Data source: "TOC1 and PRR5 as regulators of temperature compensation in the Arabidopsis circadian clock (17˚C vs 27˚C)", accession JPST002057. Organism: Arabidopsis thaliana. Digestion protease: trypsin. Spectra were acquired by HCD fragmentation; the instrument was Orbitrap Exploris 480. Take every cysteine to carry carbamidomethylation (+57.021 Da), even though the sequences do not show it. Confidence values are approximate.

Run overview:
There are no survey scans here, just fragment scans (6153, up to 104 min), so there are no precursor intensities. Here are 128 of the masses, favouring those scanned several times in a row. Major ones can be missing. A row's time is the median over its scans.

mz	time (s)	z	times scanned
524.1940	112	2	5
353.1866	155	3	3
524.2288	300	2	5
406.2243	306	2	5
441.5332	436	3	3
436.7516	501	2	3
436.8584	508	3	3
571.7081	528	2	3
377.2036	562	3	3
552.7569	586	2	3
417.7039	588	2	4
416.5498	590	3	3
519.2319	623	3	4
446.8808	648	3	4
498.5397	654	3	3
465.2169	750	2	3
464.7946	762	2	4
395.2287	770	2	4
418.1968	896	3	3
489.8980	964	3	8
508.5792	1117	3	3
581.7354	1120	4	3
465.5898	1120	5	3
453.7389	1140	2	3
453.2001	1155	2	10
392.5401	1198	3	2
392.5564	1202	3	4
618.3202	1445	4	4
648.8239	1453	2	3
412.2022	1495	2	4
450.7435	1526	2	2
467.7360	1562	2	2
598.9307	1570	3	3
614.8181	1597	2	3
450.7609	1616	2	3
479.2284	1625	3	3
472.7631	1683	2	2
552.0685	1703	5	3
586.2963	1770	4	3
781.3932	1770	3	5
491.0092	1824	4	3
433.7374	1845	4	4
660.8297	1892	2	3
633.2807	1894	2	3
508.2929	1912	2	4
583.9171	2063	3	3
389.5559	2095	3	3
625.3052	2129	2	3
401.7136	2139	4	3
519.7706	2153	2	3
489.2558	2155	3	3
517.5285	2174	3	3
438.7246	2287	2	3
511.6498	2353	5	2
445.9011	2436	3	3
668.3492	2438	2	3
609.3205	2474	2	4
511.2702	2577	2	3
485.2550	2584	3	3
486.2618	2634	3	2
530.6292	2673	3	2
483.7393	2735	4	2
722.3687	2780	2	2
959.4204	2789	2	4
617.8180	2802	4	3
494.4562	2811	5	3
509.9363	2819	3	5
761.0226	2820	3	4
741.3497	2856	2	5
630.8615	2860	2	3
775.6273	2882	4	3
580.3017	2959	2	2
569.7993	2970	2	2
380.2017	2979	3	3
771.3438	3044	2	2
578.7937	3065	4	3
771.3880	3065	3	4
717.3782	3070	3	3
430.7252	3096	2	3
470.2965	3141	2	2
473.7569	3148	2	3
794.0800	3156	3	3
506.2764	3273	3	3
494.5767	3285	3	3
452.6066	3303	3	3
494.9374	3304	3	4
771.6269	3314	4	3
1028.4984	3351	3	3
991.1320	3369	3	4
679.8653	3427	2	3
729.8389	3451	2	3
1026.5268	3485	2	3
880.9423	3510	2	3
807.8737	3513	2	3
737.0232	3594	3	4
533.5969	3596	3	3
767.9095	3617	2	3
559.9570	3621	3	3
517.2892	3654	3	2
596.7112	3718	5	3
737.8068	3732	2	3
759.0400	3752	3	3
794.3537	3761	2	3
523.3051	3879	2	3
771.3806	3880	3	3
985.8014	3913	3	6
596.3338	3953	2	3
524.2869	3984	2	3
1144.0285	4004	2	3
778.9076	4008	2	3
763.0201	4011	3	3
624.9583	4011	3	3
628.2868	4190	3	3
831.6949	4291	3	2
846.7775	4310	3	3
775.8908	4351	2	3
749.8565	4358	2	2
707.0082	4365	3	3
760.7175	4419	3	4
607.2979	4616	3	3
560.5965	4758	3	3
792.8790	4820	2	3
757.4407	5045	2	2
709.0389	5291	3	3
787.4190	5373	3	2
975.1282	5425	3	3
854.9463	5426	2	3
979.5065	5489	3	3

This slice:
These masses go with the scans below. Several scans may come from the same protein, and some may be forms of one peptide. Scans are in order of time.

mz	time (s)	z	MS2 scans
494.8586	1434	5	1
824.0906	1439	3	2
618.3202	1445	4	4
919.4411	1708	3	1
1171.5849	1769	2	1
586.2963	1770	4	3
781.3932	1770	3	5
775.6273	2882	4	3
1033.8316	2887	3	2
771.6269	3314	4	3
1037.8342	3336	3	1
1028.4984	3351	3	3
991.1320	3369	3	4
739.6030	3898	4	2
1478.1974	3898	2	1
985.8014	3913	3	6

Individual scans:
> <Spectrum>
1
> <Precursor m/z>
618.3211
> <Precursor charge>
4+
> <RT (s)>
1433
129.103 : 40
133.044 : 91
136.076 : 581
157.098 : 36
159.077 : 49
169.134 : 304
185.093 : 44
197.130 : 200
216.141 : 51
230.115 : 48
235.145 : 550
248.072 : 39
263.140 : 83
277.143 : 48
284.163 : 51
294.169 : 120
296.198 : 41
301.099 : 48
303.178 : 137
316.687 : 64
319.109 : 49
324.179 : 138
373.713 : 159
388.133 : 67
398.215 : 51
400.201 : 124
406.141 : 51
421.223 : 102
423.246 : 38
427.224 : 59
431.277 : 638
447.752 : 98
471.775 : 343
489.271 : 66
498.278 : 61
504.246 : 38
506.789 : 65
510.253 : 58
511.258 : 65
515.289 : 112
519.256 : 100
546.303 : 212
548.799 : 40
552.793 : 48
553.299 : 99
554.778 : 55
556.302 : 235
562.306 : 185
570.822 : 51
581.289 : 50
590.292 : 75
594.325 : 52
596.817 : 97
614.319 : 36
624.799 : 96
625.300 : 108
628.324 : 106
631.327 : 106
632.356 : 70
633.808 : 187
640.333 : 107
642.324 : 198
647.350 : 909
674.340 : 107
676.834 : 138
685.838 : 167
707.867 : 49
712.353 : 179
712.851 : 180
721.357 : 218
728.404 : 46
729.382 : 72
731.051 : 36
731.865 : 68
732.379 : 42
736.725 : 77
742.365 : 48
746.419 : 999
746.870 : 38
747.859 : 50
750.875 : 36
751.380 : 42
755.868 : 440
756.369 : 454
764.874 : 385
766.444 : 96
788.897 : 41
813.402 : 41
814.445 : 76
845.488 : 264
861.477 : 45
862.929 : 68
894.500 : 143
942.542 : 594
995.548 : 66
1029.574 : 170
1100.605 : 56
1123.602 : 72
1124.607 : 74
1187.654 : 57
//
First choice: YVHRPLQTQCSASPVVTDQRK 99%
Protein: Two-component response regulator-like APRR5 (APRR5, Q6LA42)
Peak labels: y6 = 746.419, y5 = 647.350, y3 = 431.277, y8 = 942.542, imm(Y) = 136.076, a2 = 235.145, b13-H2O^2+ M+1 = 756.369, b13-H2O^2+ = 755.868, b13^2+ = 764.874, y8^2+ = 471.775, int. PV-CO = 169.134, y7 = 845.488, b4 = 556.302, b12^2+ = 721.357, y4 = 546.303, int. PV = 197.130, b10^2+ = 642.324, b10-NH3^2+ = 633.808, b9^2+ = 562.306, b12-NH3^2+ = 712.851, b12-H2O^2+ = 712.353, y9 = 1029.574, b11^2+ = 685.838, y6^2+ = 373.713, b7 = 894.500, b11-H2O^2+ = 676.834, y5^2+ = 324.179, b3 = 400.201, int. HR = 294.169, y9^2+ = 515.289, y12^2+ = 674.340, int. PVVTDQ = 640.333, b9-H2O^2+ = 553.299, b7^2+ = 447.752, b6 = 766.444, imm(C(cam)) = 133.044, b2 = 263.140, y19^3+ = 736.725, b9 M+1 = 1124.607, b9 = 1123.602, b15^2+ = 862.929, b8-H2O^2+ = 489.271, b8 = 995.548, b8^2+ = 498.278, b13^3+ = 510.253, y11 = 1187.654, y10 = 1100.605, y11^2+ = 594.325, int. CSAS = 406.141, int. SPV = 284.163, y3^2+ = 216.141, int. SA = 159.077, int. CSA = 319.109, int. QT = 230.115, y19^4+ = 552.793, int. CSA-H2O = 301.099, y6-H2O = 728.404, int. SP = 185.093, y14^2+ = 788.897, b14^2+ = 813.402, int. PVV = 296.198, y1-H2O = 129.103, int. CS = 248.072, y7^2+ = 423.246, int. SP-CO = 157.098

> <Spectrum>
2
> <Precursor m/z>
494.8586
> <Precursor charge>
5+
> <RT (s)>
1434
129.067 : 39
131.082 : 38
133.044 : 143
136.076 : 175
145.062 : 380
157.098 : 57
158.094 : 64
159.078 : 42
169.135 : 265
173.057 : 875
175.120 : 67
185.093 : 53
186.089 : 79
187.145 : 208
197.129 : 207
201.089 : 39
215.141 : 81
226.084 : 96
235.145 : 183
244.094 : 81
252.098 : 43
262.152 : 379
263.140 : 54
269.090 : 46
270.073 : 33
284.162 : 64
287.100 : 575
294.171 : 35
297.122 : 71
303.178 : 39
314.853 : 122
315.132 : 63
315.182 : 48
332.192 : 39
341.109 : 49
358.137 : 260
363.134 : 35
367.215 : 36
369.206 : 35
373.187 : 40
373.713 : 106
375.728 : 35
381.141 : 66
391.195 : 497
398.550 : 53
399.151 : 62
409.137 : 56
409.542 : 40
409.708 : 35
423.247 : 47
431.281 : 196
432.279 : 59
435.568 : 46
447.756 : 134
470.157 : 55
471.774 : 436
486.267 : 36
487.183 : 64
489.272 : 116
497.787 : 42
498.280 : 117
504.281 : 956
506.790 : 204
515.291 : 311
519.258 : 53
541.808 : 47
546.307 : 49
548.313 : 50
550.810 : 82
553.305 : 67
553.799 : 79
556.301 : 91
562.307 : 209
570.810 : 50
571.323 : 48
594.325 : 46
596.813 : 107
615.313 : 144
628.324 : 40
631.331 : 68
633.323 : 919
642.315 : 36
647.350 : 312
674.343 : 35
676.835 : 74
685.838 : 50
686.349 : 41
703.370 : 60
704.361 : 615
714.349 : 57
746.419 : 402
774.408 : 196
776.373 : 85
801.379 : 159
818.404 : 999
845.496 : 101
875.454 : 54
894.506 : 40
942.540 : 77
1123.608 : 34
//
The same neutral mass as scan 1, in a different charge state and at about the same time. The peaks in common include that scan's y6^2+, y7, y7^2+, y8, y8^2+, y9^2+, y11^2+ and y12^2+.
First choice: YVHRPLQTQCSASPVVTDQRK 99%
Protein: Two-component response regulator-like APRR5 (APRR5, Q6LA42)
Peak labels: b10-H2O^2+ = 633.323, y8^2+ = 471.774, y6 = 746.419, y5 = 647.350, y9^2+ = 515.291, b9^2+ = 562.307, a2 = 235.145, imm(Y) = 136.076, imm(C(cam)) = 133.044, b7^2+ = 447.756, y8^3+ = 314.853, b8^2+ = 498.280, b8-H2O^2+ = 489.272, y6^2+ = 373.713, y7 = 845.496, b4 = 556.301, y10^2+ = 550.810, b9-NH3^2+ = 553.799, y8 = 942.540, b11-H2O^2+ = 676.835, b9-H2O^2+ = 553.305, int. SPV = 284.162, b2 = 263.140, b11^2+ = 685.838, y4 = 546.307, y10-H2O^2+ = 541.808, y7^2+ = 423.247, y11^2+ = 594.325, b7 = 894.506, y12^2+ = 674.343, b9 = 1123.608

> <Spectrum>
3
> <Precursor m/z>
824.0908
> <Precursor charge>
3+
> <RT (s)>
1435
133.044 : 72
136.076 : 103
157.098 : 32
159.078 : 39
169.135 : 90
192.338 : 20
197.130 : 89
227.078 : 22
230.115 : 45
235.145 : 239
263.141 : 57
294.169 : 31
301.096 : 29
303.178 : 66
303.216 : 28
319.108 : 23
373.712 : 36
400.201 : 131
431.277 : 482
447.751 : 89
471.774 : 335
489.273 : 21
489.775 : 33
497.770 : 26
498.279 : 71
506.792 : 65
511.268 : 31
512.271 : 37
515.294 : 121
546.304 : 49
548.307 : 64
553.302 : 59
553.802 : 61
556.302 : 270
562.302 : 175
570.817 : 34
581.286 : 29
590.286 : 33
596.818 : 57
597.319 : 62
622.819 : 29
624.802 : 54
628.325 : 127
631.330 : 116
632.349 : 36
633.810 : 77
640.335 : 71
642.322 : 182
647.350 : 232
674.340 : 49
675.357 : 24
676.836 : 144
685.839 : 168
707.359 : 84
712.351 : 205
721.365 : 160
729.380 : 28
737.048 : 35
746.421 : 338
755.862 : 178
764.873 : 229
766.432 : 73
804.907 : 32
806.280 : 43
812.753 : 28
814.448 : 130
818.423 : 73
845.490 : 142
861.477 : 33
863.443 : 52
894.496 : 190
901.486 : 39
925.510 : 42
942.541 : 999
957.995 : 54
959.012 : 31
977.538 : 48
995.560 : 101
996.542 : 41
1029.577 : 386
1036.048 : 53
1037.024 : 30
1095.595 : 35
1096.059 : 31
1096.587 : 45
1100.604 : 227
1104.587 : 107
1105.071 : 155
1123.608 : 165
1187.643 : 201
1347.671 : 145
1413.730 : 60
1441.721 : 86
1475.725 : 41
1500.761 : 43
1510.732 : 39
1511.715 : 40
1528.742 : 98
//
The same neutral mass as scan 1, at another charge and at about the same time. The peaks in common include scan 1's y7, y8, y8^2+, y9, y9^2+, y10, y11 and y12^2+.
First choice: YVHRPLQTQCSASPVVTDQRK 99%
Protein: Two-component response regulator-like APRR5 (APRR5, Q6LA42)
Peak labels: y8 = 942.541, y3 = 431.277, y9 = 1029.577, y6 = 746.421, y8^2+ = 471.774, b4 = 556.302, a2 = 235.145, y5 = 647.350, b13^2+ = 764.873, y10 = 1100.604, b12-H2O^2+ = 712.351, y11 = 1187.643, b7 = 894.496, b10^2+ = 642.322, b13-H2O^2+ = 755.862, b9^2+ = 562.302, b11^2+ = 685.839, b9 = 1123.608, b12^2+ = 721.365, y12 = 1347.671, b11-H2O^2+ = 676.836, y7 = 845.490, b3 = 400.201, y9^2+ = 515.294, y19^2+ = 1104.587, imm(Y) = 136.076, b8 = 995.560, b13 = 1528.742, int. PV-CO = 169.135, int. PV = 197.130, b7^2+ = 447.751, b12 = 1441.721, b10-NH3^2+ = 633.810, parent-NH3^3+ = 818.423, b6 = 766.432, imm(C(cam)) = 133.044, int. PVVTDQ = 640.335, b8^2+ = 498.279, b9-NH3^2+ = 553.802, b9-H2O^2+ = 553.302, b2 = 263.141, y17^2+ = 957.995, y18^2+ = 1036.048, y12^2+ = 674.340, y4 = 546.304, b8-H2O = 977.538, int. QT = 230.115, y8-NH3 = 925.510, y13 = 1475.725, b13-NH3 = 1511.715, b13-H2O = 1510.732, int. SA = 159.078, int. PVVTD = 512.271, y6^2+ = 373.712, int. HR = 294.169, y19-NH3^2+ = 1096.059, int. CSA-H2O = 301.096, y2 = 303.216, int. CSA = 319.108, b8-H2O^2+ = 489.273

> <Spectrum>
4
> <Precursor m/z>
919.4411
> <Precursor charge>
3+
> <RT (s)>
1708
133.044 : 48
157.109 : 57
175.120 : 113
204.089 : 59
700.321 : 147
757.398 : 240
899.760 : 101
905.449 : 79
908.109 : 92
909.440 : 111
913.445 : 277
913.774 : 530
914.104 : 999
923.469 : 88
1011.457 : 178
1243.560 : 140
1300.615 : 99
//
First choice: RPNASENQSSGDRPSLHPSSASAFTR 60%; else something else 40%
Protein: Two-component response regulator-like APRR5 (APRR5, Q6LA42), if the peptide is right
Peak labels: parent-NH3^3+ M+1 = 914.104, parent-NH3^3+ = 913.774, parent-H2O^3+ = 913.445, y14^2+ = 757.398, b13^2+ = 700.321, y1 = 175.120, y25^2+ = 1300.615, y9 = 923.469, y9-H2O = 905.449, y1-H2O = 157.109

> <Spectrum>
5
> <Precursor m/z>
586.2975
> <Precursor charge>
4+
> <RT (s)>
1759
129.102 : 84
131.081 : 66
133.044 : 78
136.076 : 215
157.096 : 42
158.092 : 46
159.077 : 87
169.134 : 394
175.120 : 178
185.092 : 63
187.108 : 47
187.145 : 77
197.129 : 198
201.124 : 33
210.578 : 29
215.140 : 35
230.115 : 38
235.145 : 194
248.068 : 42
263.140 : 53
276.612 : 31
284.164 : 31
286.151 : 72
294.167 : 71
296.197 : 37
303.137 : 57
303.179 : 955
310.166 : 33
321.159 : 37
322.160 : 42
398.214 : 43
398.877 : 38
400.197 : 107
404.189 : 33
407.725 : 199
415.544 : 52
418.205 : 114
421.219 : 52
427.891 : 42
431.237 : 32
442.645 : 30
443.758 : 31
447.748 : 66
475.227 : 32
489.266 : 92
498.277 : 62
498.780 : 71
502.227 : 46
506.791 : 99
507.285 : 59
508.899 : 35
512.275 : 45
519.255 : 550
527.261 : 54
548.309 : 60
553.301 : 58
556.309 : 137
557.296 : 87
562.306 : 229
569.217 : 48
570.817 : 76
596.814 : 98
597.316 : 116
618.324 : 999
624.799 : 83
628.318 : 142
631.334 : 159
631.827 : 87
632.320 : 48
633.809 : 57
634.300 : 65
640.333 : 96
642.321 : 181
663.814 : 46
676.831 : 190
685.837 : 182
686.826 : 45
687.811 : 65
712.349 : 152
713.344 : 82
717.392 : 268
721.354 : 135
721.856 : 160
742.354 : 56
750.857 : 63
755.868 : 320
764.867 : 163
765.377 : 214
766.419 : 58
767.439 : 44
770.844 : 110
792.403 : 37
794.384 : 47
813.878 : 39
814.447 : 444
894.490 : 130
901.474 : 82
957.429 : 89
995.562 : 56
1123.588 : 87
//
Relative to scan 3, this peptide measures about 128.09 Da lighter. Shared peaks include that scan's b7^2+, b8^2+, b9, b9^2+, b10^2+, b11^2+, b12^2+ and b13^2+. Shifted by that mass: scan 3's y3 to 303.179 (y2 here), y4 to 418.205 (y3 here), y5 to 519.255 (y4 here), y6 to 618.324 (y5 here), y7 to 717.392 (y6 here).
First choice: YVHRPLQTQCSASPVVTDQR 99%
Protein: Two-component response regulator-like APRR5 (APRR5, Q6LA42)
Peak labels: y5 = 618.324, y2 = 303.179, y4 = 519.255, y7 = 814.447, int. PV-CO = 169.134, b13-H2O^2+ = 755.868, y6 = 717.392, b9^2+ = 562.306, imm(Y) = 136.076, y7^2+ = 407.725, int. PV = 197.129, a2 = 235.145, b11-H2O^2+ = 676.831, b11^2+ = 685.837, b10^2+ = 642.321, y1 = 175.120, b13^2+ = 764.867, b12^2+ M+1 = 721.856, b12-H2O^2+ = 712.349, b4 = 556.309, b12^2+ = 721.354, b7 = 894.490, y3 = 418.205, b3 = 400.197, int. PVVTDQ = 640.333, b8-H2O^2+ = 489.266, b9 = 1123.588, int. SA = 159.077, y8 = 901.474, imm(C(cam)) = 133.044, y2-NH3 = 286.151, int. HR = 294.167, b8^2+ M+1 = 498.780, b7^2+ = 447.748, int. SA-CO = 131.081, int. SP = 185.092, b8^2+ = 498.277, b9-H2O^2+ = 553.301, b10-NH3^2+ = 633.809, b2 = 263.140, y1-NH3 = 158.092, y4-NH3 = 502.227, int. PVVTD = 512.275, int. SP-CO = 157.096, int. QT = 230.115, int. PVV = 296.197, int. VT = 201.124

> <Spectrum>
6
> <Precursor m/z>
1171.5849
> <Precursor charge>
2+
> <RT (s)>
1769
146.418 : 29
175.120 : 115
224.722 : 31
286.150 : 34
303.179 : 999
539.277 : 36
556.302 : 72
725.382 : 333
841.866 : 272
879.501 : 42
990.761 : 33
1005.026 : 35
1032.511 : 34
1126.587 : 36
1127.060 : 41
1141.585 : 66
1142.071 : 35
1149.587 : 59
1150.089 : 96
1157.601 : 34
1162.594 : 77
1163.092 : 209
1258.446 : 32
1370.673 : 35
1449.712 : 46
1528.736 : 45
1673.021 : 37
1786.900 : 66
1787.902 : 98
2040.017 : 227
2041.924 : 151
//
Same neutral mass as scan 5, at another charge and at about the same time. The peaks in common include that scan's b4, y1 and y2.
First choice: YVHRPLQTQCSASPVVTDQR 90%
Protein: Two-component response regulator-like APRR5 (APRR5, Q6LA42)
Peak labels: y2 = 303.179, b18 = 2040.017, parent-NH3^2+ = 1163.092, y1 = 175.120, y16 M+1 = 1787.902, parent-H2O^2+ = 1162.594, b4 = 556.302, y16 = 1786.900, b13 = 1528.736, b4-NH3 = 539.277, b11 = 1370.673, y2-NH3 = 286.150

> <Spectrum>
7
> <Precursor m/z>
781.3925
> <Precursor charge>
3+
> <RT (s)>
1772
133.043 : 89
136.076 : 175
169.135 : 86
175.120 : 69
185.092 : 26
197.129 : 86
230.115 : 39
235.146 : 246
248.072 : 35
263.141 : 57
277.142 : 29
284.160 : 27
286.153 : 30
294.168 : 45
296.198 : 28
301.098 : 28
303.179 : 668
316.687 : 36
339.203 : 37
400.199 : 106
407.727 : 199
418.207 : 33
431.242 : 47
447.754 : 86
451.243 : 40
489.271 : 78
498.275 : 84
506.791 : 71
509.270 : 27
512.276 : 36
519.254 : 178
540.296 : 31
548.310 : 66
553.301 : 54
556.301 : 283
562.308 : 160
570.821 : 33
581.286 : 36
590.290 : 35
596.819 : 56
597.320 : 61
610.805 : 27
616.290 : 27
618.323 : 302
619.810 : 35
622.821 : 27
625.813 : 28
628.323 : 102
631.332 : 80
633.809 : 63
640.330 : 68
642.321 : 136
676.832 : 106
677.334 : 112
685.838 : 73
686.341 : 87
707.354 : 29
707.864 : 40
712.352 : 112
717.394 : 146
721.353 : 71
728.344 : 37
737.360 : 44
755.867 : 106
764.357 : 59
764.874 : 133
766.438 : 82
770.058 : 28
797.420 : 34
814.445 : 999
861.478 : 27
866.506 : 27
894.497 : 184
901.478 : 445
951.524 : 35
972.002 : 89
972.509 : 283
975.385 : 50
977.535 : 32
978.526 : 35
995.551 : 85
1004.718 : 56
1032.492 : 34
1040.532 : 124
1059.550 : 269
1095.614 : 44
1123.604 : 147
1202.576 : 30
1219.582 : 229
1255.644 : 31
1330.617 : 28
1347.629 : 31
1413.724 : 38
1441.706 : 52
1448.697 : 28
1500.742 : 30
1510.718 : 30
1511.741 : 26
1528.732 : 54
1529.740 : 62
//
The same neutral mass as scan 6, in a different charge state and at about the same time. Recurring here: scan 6's b4, b13, y1 and y2.
First choice: YVHRPLQTQCSASPVVTDQR 99%
Protein: Two-component response regulator-like APRR5 (APRR5, Q6LA42)
Peak labels: y7 = 814.445, y2 = 303.179, y8 = 901.478, y5 = 618.323, b4 = 556.301, y9 = 972.509, y10 = 1059.550, a2 = 235.146, y11 = 1219.582, y7^2+ = 407.727, b7 = 894.497, y4 = 519.254, imm(Y) = 136.076, b9^2+ = 562.308, b9 = 1123.604, y6 = 717.394, b10^2+ = 642.321, b13^2+ = 764.874, y18^2+ = 1040.532, b11-NH3^2+ = 677.334, b12-H2O^2+ = 712.352, b13-H2O^2+ = 755.867, b3 = 400.199, b11-H2O^2+ = 676.832, y17^2+ = 972.002, imm(C(cam)) = 133.043, b11^2+ M+1 = 686.341, int. PV-CO = 169.135, int. PV = 197.129, b7^2+ = 447.754, b8 = 995.551, b8^2+ = 498.275, b6 = 766.438, b8-H2O^2+ = 489.271, b11^2+ = 685.838, b12^2+ = 721.353, y1 = 175.120, int. PVVTDQ = 640.330, b10-NH3^2+ = 633.809, b13 M+1 = 1529.740, b2 = 263.141, b13 = 1528.732, b9-H2O^2+ = 553.301, b12 = 1441.706, int. HR = 294.168, a9 = 1095.614, y8^2+ = 451.243, int. QT = 230.115, int. PLQ = 339.203, int. PLQTQC = 728.344, int. PVVTD = 512.276, b8-NH3 = 978.526, int. CS = 248.072, y7-NH3 = 797.420, y3 = 418.207, b8-H2O = 977.535, y12 = 1347.629, b13-H2O = 1510.718, y2-NH3 = 286.153, a13 = 1500.742, y12-NH3 = 1330.617, int. PVV = 296.198, y13 = 1448.697, a7 = 866.506, int. SPV = 284.160, int. SP = 185.092

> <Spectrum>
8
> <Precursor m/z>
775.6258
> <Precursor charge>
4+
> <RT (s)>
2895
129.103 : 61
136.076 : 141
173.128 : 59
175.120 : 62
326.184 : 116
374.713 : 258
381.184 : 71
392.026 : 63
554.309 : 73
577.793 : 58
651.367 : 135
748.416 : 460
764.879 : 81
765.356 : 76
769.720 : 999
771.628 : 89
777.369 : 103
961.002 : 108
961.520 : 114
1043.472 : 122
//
First choice: KNVAASQDDNIVLM[+15.9949]NQYNTSEPPPNAPR 60%; else something else 40%
Protein: Two-component response regulator-like APRR5 (APRR5, Q6LA42), if the peptide is right
Peak labels: y7 = 748.416, y7^2+ = 374.713, imm(Y) = 136.076, y6 = 651.367, b10 = 1043.472, y6^2+ = 326.184, y5 = 554.309, y1 = 175.120

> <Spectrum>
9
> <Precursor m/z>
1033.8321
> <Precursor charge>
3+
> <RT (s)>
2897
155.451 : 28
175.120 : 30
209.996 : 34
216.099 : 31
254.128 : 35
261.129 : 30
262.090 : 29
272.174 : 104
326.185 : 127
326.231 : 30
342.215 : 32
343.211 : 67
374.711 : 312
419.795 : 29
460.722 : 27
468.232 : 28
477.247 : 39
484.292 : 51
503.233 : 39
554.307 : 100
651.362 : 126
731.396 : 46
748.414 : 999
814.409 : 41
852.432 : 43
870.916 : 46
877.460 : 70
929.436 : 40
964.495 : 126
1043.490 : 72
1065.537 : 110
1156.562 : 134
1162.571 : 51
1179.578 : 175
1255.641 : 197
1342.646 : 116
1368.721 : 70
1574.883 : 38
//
First choice: KNVAASQDDNIVLM[+15.9949]NQYNTSEPPPNAPR 99%
Protein: Two-component response regulator-like APRR5 (APRR5, Q6LA42)
Peak labels: y7 = 748.414, y7^2+ = 374.711, b12 = 1255.641, y11 = 1179.578, b11 = 1156.562, y6^2+ = 326.185, y6 = 651.362, y9 = 964.495, y12 = 1342.646, y10 = 1065.537, y2 = 272.174, y5 = 554.307, b10 = 1043.490, y8 = 877.460, b13 = 1368.721, y3 = 343.211, b5 = 484.292, y11-NH3 = 1162.571, b16-NH3^2+ = 870.916, y7-NH3 = 731.396, b8 = 814.409, b9 = 929.436, int. LM[+15.9949]NQ = 503.233, int. PPPNA = 477.247, b3 = 342.215, int. SQ = 216.099, y1 = 175.120, int. LM[+15.9949] = 261.129

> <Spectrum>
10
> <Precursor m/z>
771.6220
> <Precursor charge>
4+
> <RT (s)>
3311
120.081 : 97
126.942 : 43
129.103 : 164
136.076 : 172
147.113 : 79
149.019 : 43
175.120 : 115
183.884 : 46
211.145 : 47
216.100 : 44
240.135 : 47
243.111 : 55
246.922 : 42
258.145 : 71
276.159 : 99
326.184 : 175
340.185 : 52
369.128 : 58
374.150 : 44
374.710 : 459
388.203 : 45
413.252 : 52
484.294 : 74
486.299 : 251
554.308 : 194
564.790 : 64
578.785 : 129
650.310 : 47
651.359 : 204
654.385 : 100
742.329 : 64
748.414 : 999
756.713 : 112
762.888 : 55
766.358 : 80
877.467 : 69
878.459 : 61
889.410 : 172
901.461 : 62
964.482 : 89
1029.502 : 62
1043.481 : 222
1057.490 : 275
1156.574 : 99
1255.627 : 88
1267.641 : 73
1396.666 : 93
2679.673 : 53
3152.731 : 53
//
Against scan 9, this peptide measures about 16.02 Da lighter. Shared peaks include that scan's y1, y5, y6, y6^2+, y7, y7^2+, y8 and y9.
First choice: KNVAASQDDNIVLMNQYNTSEPPPNAPR 90%
Protein: Two-component response regulator-like APRR5 (APRR5, Q6LA42)
Peak labels: y7 = 748.414, y7^2+ = 374.710, b10 = 1043.481, y6 = 651.359, y5 = 554.308, y6^2+ = 326.184, imm(Y) = 136.076, b11^2+ = 578.785, y1 = 175.120, b11 = 1156.574, y9 = 964.482, b12 = 1255.627, b5 = 484.294, y8 = 877.467, int. NQ = 243.111, b4 = 413.252, int. SQ = 216.100, int. MNQ = 374.150

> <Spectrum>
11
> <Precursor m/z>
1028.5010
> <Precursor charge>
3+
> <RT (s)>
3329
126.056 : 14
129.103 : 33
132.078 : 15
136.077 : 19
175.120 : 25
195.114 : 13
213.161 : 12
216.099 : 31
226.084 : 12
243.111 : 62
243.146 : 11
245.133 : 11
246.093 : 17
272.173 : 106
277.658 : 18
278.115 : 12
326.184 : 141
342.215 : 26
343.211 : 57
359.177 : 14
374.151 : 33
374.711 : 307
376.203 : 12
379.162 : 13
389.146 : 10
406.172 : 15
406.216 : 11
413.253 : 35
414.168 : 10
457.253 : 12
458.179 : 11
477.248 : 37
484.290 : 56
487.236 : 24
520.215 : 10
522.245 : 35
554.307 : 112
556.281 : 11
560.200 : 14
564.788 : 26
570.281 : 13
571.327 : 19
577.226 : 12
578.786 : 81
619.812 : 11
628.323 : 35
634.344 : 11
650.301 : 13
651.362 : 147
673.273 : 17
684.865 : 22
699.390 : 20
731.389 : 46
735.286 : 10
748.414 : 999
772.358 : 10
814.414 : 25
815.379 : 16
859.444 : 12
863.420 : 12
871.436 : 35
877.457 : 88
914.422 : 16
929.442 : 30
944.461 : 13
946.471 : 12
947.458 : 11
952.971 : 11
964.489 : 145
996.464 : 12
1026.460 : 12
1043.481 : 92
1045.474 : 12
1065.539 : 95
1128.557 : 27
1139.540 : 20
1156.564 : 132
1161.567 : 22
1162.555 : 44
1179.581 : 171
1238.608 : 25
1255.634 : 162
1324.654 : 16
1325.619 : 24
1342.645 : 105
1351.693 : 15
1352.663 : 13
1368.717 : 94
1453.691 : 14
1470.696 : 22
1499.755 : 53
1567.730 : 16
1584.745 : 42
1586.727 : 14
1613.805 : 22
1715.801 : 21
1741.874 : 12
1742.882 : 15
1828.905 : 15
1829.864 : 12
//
The same neutral mass as scan 10, in a different charge state and at about the same time. Shared peaks include scan 10's y1, y5, y6, y6^2+, y7, y7^2+, y8 and y9.
First choice: KNVAASQDDNIVLMNQYNTSEPPPNAPR 99%
Protein: Two-component response regulator-like APRR5 (APRR5, Q6LA42)
Peak labels: y7 = 748.414, y7^2+ = 374.711, y11 = 1179.581, b12 = 1255.634, y6 = 651.362, y9 = 964.489, y6^2+ = 326.184, b11 = 1156.564, y5 = 554.307, y2 = 272.173, y12 = 1342.645, y10 = 1065.539, b13 = 1368.717, b10 = 1043.481, y8 = 877.457, b11^2+ = 578.786, int. NQ = 243.111, y3 = 343.211, b5 = 484.290, b14 = 1499.755, y7-NH3 = 731.389, y11-NH3 = 1162.555, y14 = 1584.745, int. PPPNA = 477.248, b12^2+ = 628.323, b4 = 413.253, b10^2+ = 522.245, b16^2+ = 871.436, int. MNQ = 374.151, int. SQ = 216.099, b9 = 929.442, b3 = 342.215, b12-NH3 = 1238.608, b8 = 814.414, y1 = 175.120, y12-NH3 = 1325.619, int. LMNQ = 487.236, b13^2+ = 684.865, b15 = 1613.805, y11-H2O = 1161.567, y13 = 1470.696, y15 = 1715.801, b11-NH3 = 1139.540, imm(Y) = 136.077, b6 = 571.327, y5^2+ = 277.658, int. MN = 246.093, y14-NH3 = 1567.730, int. NQY = 406.172, b16 M+1 = 1742.882, b13-NH3 = 1351.693, int. LMN = 359.177, y13-NH3 = 1453.691, int. YNT = 379.162, int. PP = 195.114, b17-NH3^2+ = 944.461, int. IV = 213.161, b10-NH3 = 1026.460, y8-H2O = 859.444, y4 = 457.253, int. YN = 278.115, b16 = 1741.874, y9-H2O = 946.471, int. LM = 245.133, b17^2+ = 952.971, b12-NH3^2+ = 619.812, b2 = 243.146, y9-NH3 = 947.458, int. NQYN = 520.215

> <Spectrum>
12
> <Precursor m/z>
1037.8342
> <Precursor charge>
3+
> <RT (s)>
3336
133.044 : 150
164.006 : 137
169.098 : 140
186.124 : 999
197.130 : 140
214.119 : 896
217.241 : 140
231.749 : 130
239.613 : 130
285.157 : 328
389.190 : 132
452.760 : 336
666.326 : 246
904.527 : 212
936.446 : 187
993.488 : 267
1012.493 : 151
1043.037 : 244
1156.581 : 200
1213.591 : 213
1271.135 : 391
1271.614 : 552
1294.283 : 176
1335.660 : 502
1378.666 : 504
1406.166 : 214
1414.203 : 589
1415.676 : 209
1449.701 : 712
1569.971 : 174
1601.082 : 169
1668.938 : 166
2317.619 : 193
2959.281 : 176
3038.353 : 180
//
First choice: NVAASQDDNIVLMNQYNTSEPPPNAPRR 90%
Protein: Two-component response regulator-like APRR5 (APRR5, Q6LA42)
Peak labels: a2 = 186.124, b2 = 214.119, y26^2+ = 1449.701, y24^2+ = 1378.666, y12 = 1335.660, y22^2+ = 1271.135, y8^2+ = 452.760, b3 = 285.157, y21^2+ = 1213.591, y8 = 904.527, y16^2+ = 936.446, int. AP = 169.098

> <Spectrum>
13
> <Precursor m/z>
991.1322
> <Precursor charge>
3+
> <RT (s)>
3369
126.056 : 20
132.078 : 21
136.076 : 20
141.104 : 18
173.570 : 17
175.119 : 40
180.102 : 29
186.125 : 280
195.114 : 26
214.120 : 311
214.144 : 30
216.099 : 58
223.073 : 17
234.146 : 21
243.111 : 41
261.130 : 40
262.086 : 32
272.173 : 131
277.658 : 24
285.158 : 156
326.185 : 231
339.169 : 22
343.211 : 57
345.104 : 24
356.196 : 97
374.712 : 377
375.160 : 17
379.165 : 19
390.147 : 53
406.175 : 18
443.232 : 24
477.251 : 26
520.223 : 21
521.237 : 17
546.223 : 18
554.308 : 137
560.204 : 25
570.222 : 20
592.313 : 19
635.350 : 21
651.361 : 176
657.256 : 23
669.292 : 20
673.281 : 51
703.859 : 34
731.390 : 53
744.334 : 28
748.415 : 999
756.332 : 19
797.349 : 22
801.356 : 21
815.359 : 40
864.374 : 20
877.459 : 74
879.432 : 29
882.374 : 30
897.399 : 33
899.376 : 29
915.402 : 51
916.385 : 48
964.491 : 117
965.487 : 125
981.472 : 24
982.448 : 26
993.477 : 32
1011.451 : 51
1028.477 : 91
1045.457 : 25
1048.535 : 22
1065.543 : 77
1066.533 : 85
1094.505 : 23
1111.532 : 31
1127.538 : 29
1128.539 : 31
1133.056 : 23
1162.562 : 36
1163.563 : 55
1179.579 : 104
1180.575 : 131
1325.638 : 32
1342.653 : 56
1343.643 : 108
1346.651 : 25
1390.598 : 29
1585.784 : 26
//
Compared with scan 9, the neutral mass is about 128.10 Da lighter. Recurring here: scan 9's y6^2+, y7, y7^2+, y8, y9, y10, y11 and y12. Shifted by that mass: that scan's b3 to 214.120 (b2 here), b5 to 356.196 (b4 here), b11 to 1028.477 (b10 here), b12 to 1127.538 (b11 here).
First choice: NVAASQDDNIVLM[+15.9949]NQYNTSEPPPNAPR 99%
Protein: Two-component response regulator-like APRR5 (APRR5, Q6LA42)
Peak labels: y7 = 748.415, y7^2+ = 374.712, b2 = 214.120, a2 = 186.125, y6^2+ = 326.185, y6 = 651.361, b3 = 285.158, y5 = 554.308, y11 M+1 = 1180.575, y2 = 272.173, y9 M+1 = 965.487, y9 = 964.491, y11 = 1179.579, b4 = 356.196, b10 = 1028.477, y10 = 1065.543, y8 = 877.459, int. SQ = 216.099, y3 = 343.211, y12 = 1342.653, y7-NH3 = 731.390, int. M[+15.9949]NQ = 390.147, b10-NH3 = 1011.451, int. NQ = 243.111, int. LM[+15.9949] = 261.130, y1 = 175.119, y11-NH3 = 1162.562, int. M[+15.9949]N = 262.086, b11 M+1 = 1128.539, b11 = 1127.538, int. PP = 195.114, int. PPPNA = 477.251, y5^2+ = 277.658, b5 = 443.232, int. DDN = 345.104, b4-NH3 = 339.169, b7-NH3 = 669.292, imm(Y) = 136.076, int. YNT = 379.165, int. NQY = 406.175

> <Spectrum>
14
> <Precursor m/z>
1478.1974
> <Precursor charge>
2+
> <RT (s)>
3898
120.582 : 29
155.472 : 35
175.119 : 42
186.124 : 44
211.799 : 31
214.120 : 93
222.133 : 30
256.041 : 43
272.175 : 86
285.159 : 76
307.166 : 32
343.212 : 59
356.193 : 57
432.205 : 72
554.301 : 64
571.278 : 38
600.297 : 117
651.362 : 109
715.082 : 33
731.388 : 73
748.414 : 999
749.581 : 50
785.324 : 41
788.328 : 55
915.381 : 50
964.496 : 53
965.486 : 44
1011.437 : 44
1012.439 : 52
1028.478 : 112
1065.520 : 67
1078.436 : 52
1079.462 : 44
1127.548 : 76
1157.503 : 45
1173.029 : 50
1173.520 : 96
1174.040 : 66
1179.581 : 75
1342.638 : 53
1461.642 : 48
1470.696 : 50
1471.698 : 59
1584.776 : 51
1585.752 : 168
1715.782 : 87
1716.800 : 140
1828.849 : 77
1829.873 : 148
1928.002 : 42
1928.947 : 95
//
Compared with scan 13, this peptide measures about 15.99 Da lighter. Shared peaks include scan 13's y3, y5, y6, y7, y9, y10, y11 and y12.
First choice: NVAASQDDNIVLMNQYNTSEPPPNAPR 99%
Protein: Two-component response regulator-like APRR5 (APRR5, Q6LA42)
Peak labels: y7 = 748.414, b10 = 1028.478, y6 = 651.362, b2 = 214.120, y15 = 1715.782, y2 = 272.175, y16 = 1828.849, b11 = 1127.548, b3 = 285.159, y11 = 1179.581, y7-NH3 = 731.388, y10 = 1065.520, y5 = 554.301, y3 = 343.212, y13 M+1 = 1471.698, b4 = 356.193, y9 = 964.496, y12 = 1342.638, b10-NH3 M+1 = 1012.439, b9 = 915.381, y13 = 1470.696, a2 = 186.124, b10-NH3 = 1011.437, y1 = 175.119, b6 = 571.278

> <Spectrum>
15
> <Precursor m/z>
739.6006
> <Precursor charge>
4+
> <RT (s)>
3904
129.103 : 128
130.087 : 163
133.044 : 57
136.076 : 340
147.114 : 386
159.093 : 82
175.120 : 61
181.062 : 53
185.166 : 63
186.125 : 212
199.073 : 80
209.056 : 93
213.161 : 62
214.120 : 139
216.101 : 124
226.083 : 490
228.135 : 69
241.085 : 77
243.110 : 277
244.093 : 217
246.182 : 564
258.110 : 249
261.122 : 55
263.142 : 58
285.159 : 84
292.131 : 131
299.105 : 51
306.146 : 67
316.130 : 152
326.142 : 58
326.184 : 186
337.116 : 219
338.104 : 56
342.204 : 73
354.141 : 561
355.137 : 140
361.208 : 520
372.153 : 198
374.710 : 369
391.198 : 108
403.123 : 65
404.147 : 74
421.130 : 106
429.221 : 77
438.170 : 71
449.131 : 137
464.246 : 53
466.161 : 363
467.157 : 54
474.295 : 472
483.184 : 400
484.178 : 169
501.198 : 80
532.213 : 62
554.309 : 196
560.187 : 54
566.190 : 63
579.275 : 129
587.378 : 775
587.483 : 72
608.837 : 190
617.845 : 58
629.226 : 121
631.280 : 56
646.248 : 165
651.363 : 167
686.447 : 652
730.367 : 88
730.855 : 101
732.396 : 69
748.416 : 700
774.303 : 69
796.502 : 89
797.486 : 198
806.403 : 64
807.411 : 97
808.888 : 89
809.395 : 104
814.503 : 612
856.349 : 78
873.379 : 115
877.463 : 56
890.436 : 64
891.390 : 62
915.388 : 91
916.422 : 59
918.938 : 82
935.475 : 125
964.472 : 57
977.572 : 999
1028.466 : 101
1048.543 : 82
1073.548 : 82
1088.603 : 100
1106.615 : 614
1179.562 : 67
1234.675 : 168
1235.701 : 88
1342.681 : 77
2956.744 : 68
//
Same neutral mass as scan 14, at another charge and at about the same time. Recurring here: scan 14's b2, b3, b9, b10, y1, y5, y6 and y7.
First choice: NVAASQDDNIVLMNQYNTSEPPPNAPR 90%
Protein: Two-component response regulator-like APRR5 (APRR5, Q6LA42)
Peak labels: y7 = 748.416, y7^2+ = 374.710, imm(Y) = 136.076, a2 = 186.125, y5 = 554.309, y6^2+ = 326.184, y6 = 651.363, b2 = 214.120, b10 = 1028.466, b9 = 915.388, b3 = 285.159, y1 = 175.120, y17^2+ = 964.472, y8 = 877.463

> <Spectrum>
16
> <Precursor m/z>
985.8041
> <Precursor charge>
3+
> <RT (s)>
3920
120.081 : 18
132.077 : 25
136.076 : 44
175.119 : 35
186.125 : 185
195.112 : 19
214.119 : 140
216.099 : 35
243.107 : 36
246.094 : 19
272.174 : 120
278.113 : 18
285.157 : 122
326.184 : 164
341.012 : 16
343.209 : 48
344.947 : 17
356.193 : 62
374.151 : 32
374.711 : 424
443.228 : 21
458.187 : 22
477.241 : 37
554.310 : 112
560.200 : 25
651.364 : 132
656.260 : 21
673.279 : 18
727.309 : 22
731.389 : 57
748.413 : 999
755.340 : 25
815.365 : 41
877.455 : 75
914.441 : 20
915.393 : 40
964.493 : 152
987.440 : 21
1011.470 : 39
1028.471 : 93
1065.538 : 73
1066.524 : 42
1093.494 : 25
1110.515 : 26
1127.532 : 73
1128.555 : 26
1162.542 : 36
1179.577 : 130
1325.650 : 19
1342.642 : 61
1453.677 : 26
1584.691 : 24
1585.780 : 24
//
Same neutral mass as scan 14, in a different charge state and at about the same time. The peaks in common include scan 14's y3, y5, y6, y7, y9, y10, y11 and y12.
First choice: NVAASQDDNIVLMNQYNTSEPPPNAPR 99%
Protein: Two-component response regulator-like APRR5 (APRR5, Q6LA42)
Peak labels: y7 = 748.413, y7^2+ = 374.711, a2 = 186.125, y6^2+ = 326.184, y9 = 964.493, b2 = 214.119, y6 = 651.364, y11 = 1179.577, b3 = 285.157, y2 = 272.174, y5 = 554.310, b10 = 1028.471, y8 = 877.455, b11 = 1127.532, y10 = 1065.538, b4 = 356.193, y12 = 1342.642, y7-NH3 = 731.389, y3 = 343.209, imm(Y) = 136.076, b9 = 915.393, y11-NH3 = 1162.542, y1 = 175.119, int. SQ = 216.099, int. MNQ = 374.151, y13-NH3 = 1453.677, b11-NH3 = 1110.515, int. DDNI = 458.187, b5 = 443.228, int. PP = 195.112, int. MN = 246.094, int. YN = 278.113

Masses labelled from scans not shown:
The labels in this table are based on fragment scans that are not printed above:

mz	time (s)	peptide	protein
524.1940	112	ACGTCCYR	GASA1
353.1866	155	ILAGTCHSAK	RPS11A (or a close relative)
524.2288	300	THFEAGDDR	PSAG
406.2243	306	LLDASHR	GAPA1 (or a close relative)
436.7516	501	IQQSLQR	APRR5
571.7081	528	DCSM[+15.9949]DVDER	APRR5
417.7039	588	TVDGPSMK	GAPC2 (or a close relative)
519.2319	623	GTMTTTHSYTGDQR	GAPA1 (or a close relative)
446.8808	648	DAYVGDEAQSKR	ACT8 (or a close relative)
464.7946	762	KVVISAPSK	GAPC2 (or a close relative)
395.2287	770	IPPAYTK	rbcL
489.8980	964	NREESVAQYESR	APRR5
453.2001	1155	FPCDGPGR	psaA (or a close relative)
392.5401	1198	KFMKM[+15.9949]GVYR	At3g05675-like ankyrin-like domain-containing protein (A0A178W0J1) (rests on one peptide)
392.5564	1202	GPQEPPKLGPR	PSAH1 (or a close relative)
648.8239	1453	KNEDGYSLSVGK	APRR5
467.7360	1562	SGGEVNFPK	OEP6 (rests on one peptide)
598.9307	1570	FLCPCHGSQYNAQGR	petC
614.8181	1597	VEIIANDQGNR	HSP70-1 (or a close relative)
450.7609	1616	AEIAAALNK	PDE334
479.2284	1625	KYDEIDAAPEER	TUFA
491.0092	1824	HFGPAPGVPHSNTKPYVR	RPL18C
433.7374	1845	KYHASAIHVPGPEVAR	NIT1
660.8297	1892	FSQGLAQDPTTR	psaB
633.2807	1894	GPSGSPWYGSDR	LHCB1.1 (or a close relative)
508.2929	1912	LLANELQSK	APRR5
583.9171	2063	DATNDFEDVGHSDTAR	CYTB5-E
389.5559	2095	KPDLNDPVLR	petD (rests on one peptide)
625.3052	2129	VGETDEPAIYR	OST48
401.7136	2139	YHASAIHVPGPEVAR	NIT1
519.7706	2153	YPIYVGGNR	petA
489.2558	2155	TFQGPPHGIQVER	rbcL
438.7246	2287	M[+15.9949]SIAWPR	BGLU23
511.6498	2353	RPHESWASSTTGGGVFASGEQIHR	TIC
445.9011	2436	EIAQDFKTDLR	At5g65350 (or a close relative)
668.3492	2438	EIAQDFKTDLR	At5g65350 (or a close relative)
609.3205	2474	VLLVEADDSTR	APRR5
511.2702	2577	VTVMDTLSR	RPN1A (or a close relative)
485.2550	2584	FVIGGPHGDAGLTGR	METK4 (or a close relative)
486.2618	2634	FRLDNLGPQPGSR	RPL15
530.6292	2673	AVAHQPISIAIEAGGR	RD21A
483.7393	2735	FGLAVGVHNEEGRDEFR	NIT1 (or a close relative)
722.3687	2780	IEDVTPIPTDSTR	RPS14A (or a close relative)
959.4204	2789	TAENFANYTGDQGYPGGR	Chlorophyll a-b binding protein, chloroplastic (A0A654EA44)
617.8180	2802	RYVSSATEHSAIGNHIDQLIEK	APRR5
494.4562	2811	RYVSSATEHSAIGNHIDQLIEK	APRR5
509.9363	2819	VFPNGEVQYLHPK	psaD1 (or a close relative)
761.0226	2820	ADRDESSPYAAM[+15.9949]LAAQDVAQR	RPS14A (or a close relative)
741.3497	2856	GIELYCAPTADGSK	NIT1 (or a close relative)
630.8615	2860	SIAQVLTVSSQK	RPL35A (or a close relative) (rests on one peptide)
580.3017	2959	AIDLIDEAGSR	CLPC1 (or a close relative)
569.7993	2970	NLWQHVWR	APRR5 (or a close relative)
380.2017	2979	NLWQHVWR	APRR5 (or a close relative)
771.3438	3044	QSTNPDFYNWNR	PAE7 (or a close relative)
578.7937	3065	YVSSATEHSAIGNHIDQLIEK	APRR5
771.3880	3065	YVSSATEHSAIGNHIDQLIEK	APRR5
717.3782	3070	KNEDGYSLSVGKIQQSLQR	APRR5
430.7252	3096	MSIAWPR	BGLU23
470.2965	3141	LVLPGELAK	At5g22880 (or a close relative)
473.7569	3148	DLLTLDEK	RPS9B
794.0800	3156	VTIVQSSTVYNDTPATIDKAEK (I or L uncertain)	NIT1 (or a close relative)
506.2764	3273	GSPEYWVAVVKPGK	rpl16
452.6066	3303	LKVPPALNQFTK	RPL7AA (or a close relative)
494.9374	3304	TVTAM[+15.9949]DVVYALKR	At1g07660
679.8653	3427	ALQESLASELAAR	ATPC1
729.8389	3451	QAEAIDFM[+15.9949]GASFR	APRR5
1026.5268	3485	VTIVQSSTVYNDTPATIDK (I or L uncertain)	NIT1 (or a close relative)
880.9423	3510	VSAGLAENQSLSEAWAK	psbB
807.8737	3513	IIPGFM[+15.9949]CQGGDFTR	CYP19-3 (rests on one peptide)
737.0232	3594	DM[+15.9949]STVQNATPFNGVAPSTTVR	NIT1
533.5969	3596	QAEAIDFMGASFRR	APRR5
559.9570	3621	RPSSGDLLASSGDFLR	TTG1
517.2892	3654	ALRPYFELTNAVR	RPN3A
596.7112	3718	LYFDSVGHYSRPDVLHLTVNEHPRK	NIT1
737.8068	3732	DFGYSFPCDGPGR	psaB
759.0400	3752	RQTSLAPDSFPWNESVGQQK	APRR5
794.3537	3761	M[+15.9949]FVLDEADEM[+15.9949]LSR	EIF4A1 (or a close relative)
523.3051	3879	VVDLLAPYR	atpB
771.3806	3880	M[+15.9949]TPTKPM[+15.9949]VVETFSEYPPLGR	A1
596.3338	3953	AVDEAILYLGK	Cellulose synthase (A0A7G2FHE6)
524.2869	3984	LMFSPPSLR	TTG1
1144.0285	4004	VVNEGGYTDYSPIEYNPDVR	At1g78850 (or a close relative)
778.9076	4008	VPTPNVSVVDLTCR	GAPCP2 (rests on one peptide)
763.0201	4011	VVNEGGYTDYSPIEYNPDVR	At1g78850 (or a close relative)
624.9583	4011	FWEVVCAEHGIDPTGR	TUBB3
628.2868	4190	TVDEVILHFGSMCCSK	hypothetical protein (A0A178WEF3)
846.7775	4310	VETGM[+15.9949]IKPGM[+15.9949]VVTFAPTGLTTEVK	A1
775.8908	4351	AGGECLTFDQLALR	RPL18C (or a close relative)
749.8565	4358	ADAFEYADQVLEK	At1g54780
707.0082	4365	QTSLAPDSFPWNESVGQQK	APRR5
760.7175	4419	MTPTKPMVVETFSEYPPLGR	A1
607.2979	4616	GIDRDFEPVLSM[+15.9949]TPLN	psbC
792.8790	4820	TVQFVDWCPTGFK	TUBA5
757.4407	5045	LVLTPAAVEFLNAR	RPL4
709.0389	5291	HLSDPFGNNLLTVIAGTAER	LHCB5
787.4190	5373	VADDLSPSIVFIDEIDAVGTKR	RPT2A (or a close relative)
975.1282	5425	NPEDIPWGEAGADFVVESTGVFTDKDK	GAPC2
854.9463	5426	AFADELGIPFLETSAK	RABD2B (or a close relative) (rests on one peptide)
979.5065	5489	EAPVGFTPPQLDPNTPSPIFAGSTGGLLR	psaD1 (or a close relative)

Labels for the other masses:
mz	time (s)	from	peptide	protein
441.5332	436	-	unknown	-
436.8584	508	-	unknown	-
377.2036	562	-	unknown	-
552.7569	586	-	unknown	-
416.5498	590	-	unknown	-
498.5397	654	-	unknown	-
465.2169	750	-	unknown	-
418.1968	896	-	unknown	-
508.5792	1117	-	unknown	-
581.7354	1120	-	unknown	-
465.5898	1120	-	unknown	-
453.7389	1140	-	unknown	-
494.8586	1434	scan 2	YVHRPLQTQCSASPVVTDQRK	APRR5
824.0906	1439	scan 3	YVHRPLQTQCSASPVVTDQRK	APRR5
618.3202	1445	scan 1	YVHRPLQTQCSASPVVTDQRK	APRR5
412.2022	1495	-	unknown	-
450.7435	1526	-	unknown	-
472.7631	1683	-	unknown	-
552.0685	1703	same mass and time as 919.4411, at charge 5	RPNASENQSSGDRPSLHPSSASAFTR (uncertain)	APRR5, if the peptide is right
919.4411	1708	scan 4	RPNASENQSSGDRPSLHPSSASAFTR (uncertain)	APRR5, if the peptide is right
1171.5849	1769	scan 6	YVHRPLQTQCSASPVVTDQR	APRR5
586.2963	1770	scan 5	YVHRPLQTQCSASPVVTDQR	APRR5
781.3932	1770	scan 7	YVHRPLQTQCSASPVVTDQR	APRR5
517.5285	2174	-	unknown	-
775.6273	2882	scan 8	KNVAASQDDNIVLM[+15.9949]NQYNTSEPPPNAPR (uncertain)	APRR5, if the peptide is right
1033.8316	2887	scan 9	KNVAASQDDNIVLM[+15.9949]NQYNTSEPPPNAPR	APRR5
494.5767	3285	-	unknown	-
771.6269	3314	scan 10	KNVAASQDDNIVLMNQYNTSEPPPNAPR	APRR5
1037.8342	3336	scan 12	NVAASQDDNIVLMNQYNTSEPPPNAPRR	APRR5
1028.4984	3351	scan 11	KNVAASQDDNIVLMNQYNTSEPPPNAPR	APRR5
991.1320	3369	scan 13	NVAASQDDNIVLM[+15.9949]NQYNTSEPPPNAPR	APRR5
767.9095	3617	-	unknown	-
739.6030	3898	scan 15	NVAASQDDNIVLMNQYNTSEPPPNAPR	APRR5
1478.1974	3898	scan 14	NVAASQDDNIVLMNQYNTSEPPPNAPR	APRR5
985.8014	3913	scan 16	NVAASQDDNIVLMNQYNTSEPPPNAPR	APRR5
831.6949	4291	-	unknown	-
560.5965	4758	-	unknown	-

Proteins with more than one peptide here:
- Scans 1, 2, 3, 5, 6, 7, 9, 10, 11, 12, 13, 14, 15 and 16: 5 peptides of Two-component response regulator-like APRR5 (APRR5, Q6LA42). These scans cover residues 326-374 of its 558 residues. Scans 4 and 8 may belong here too.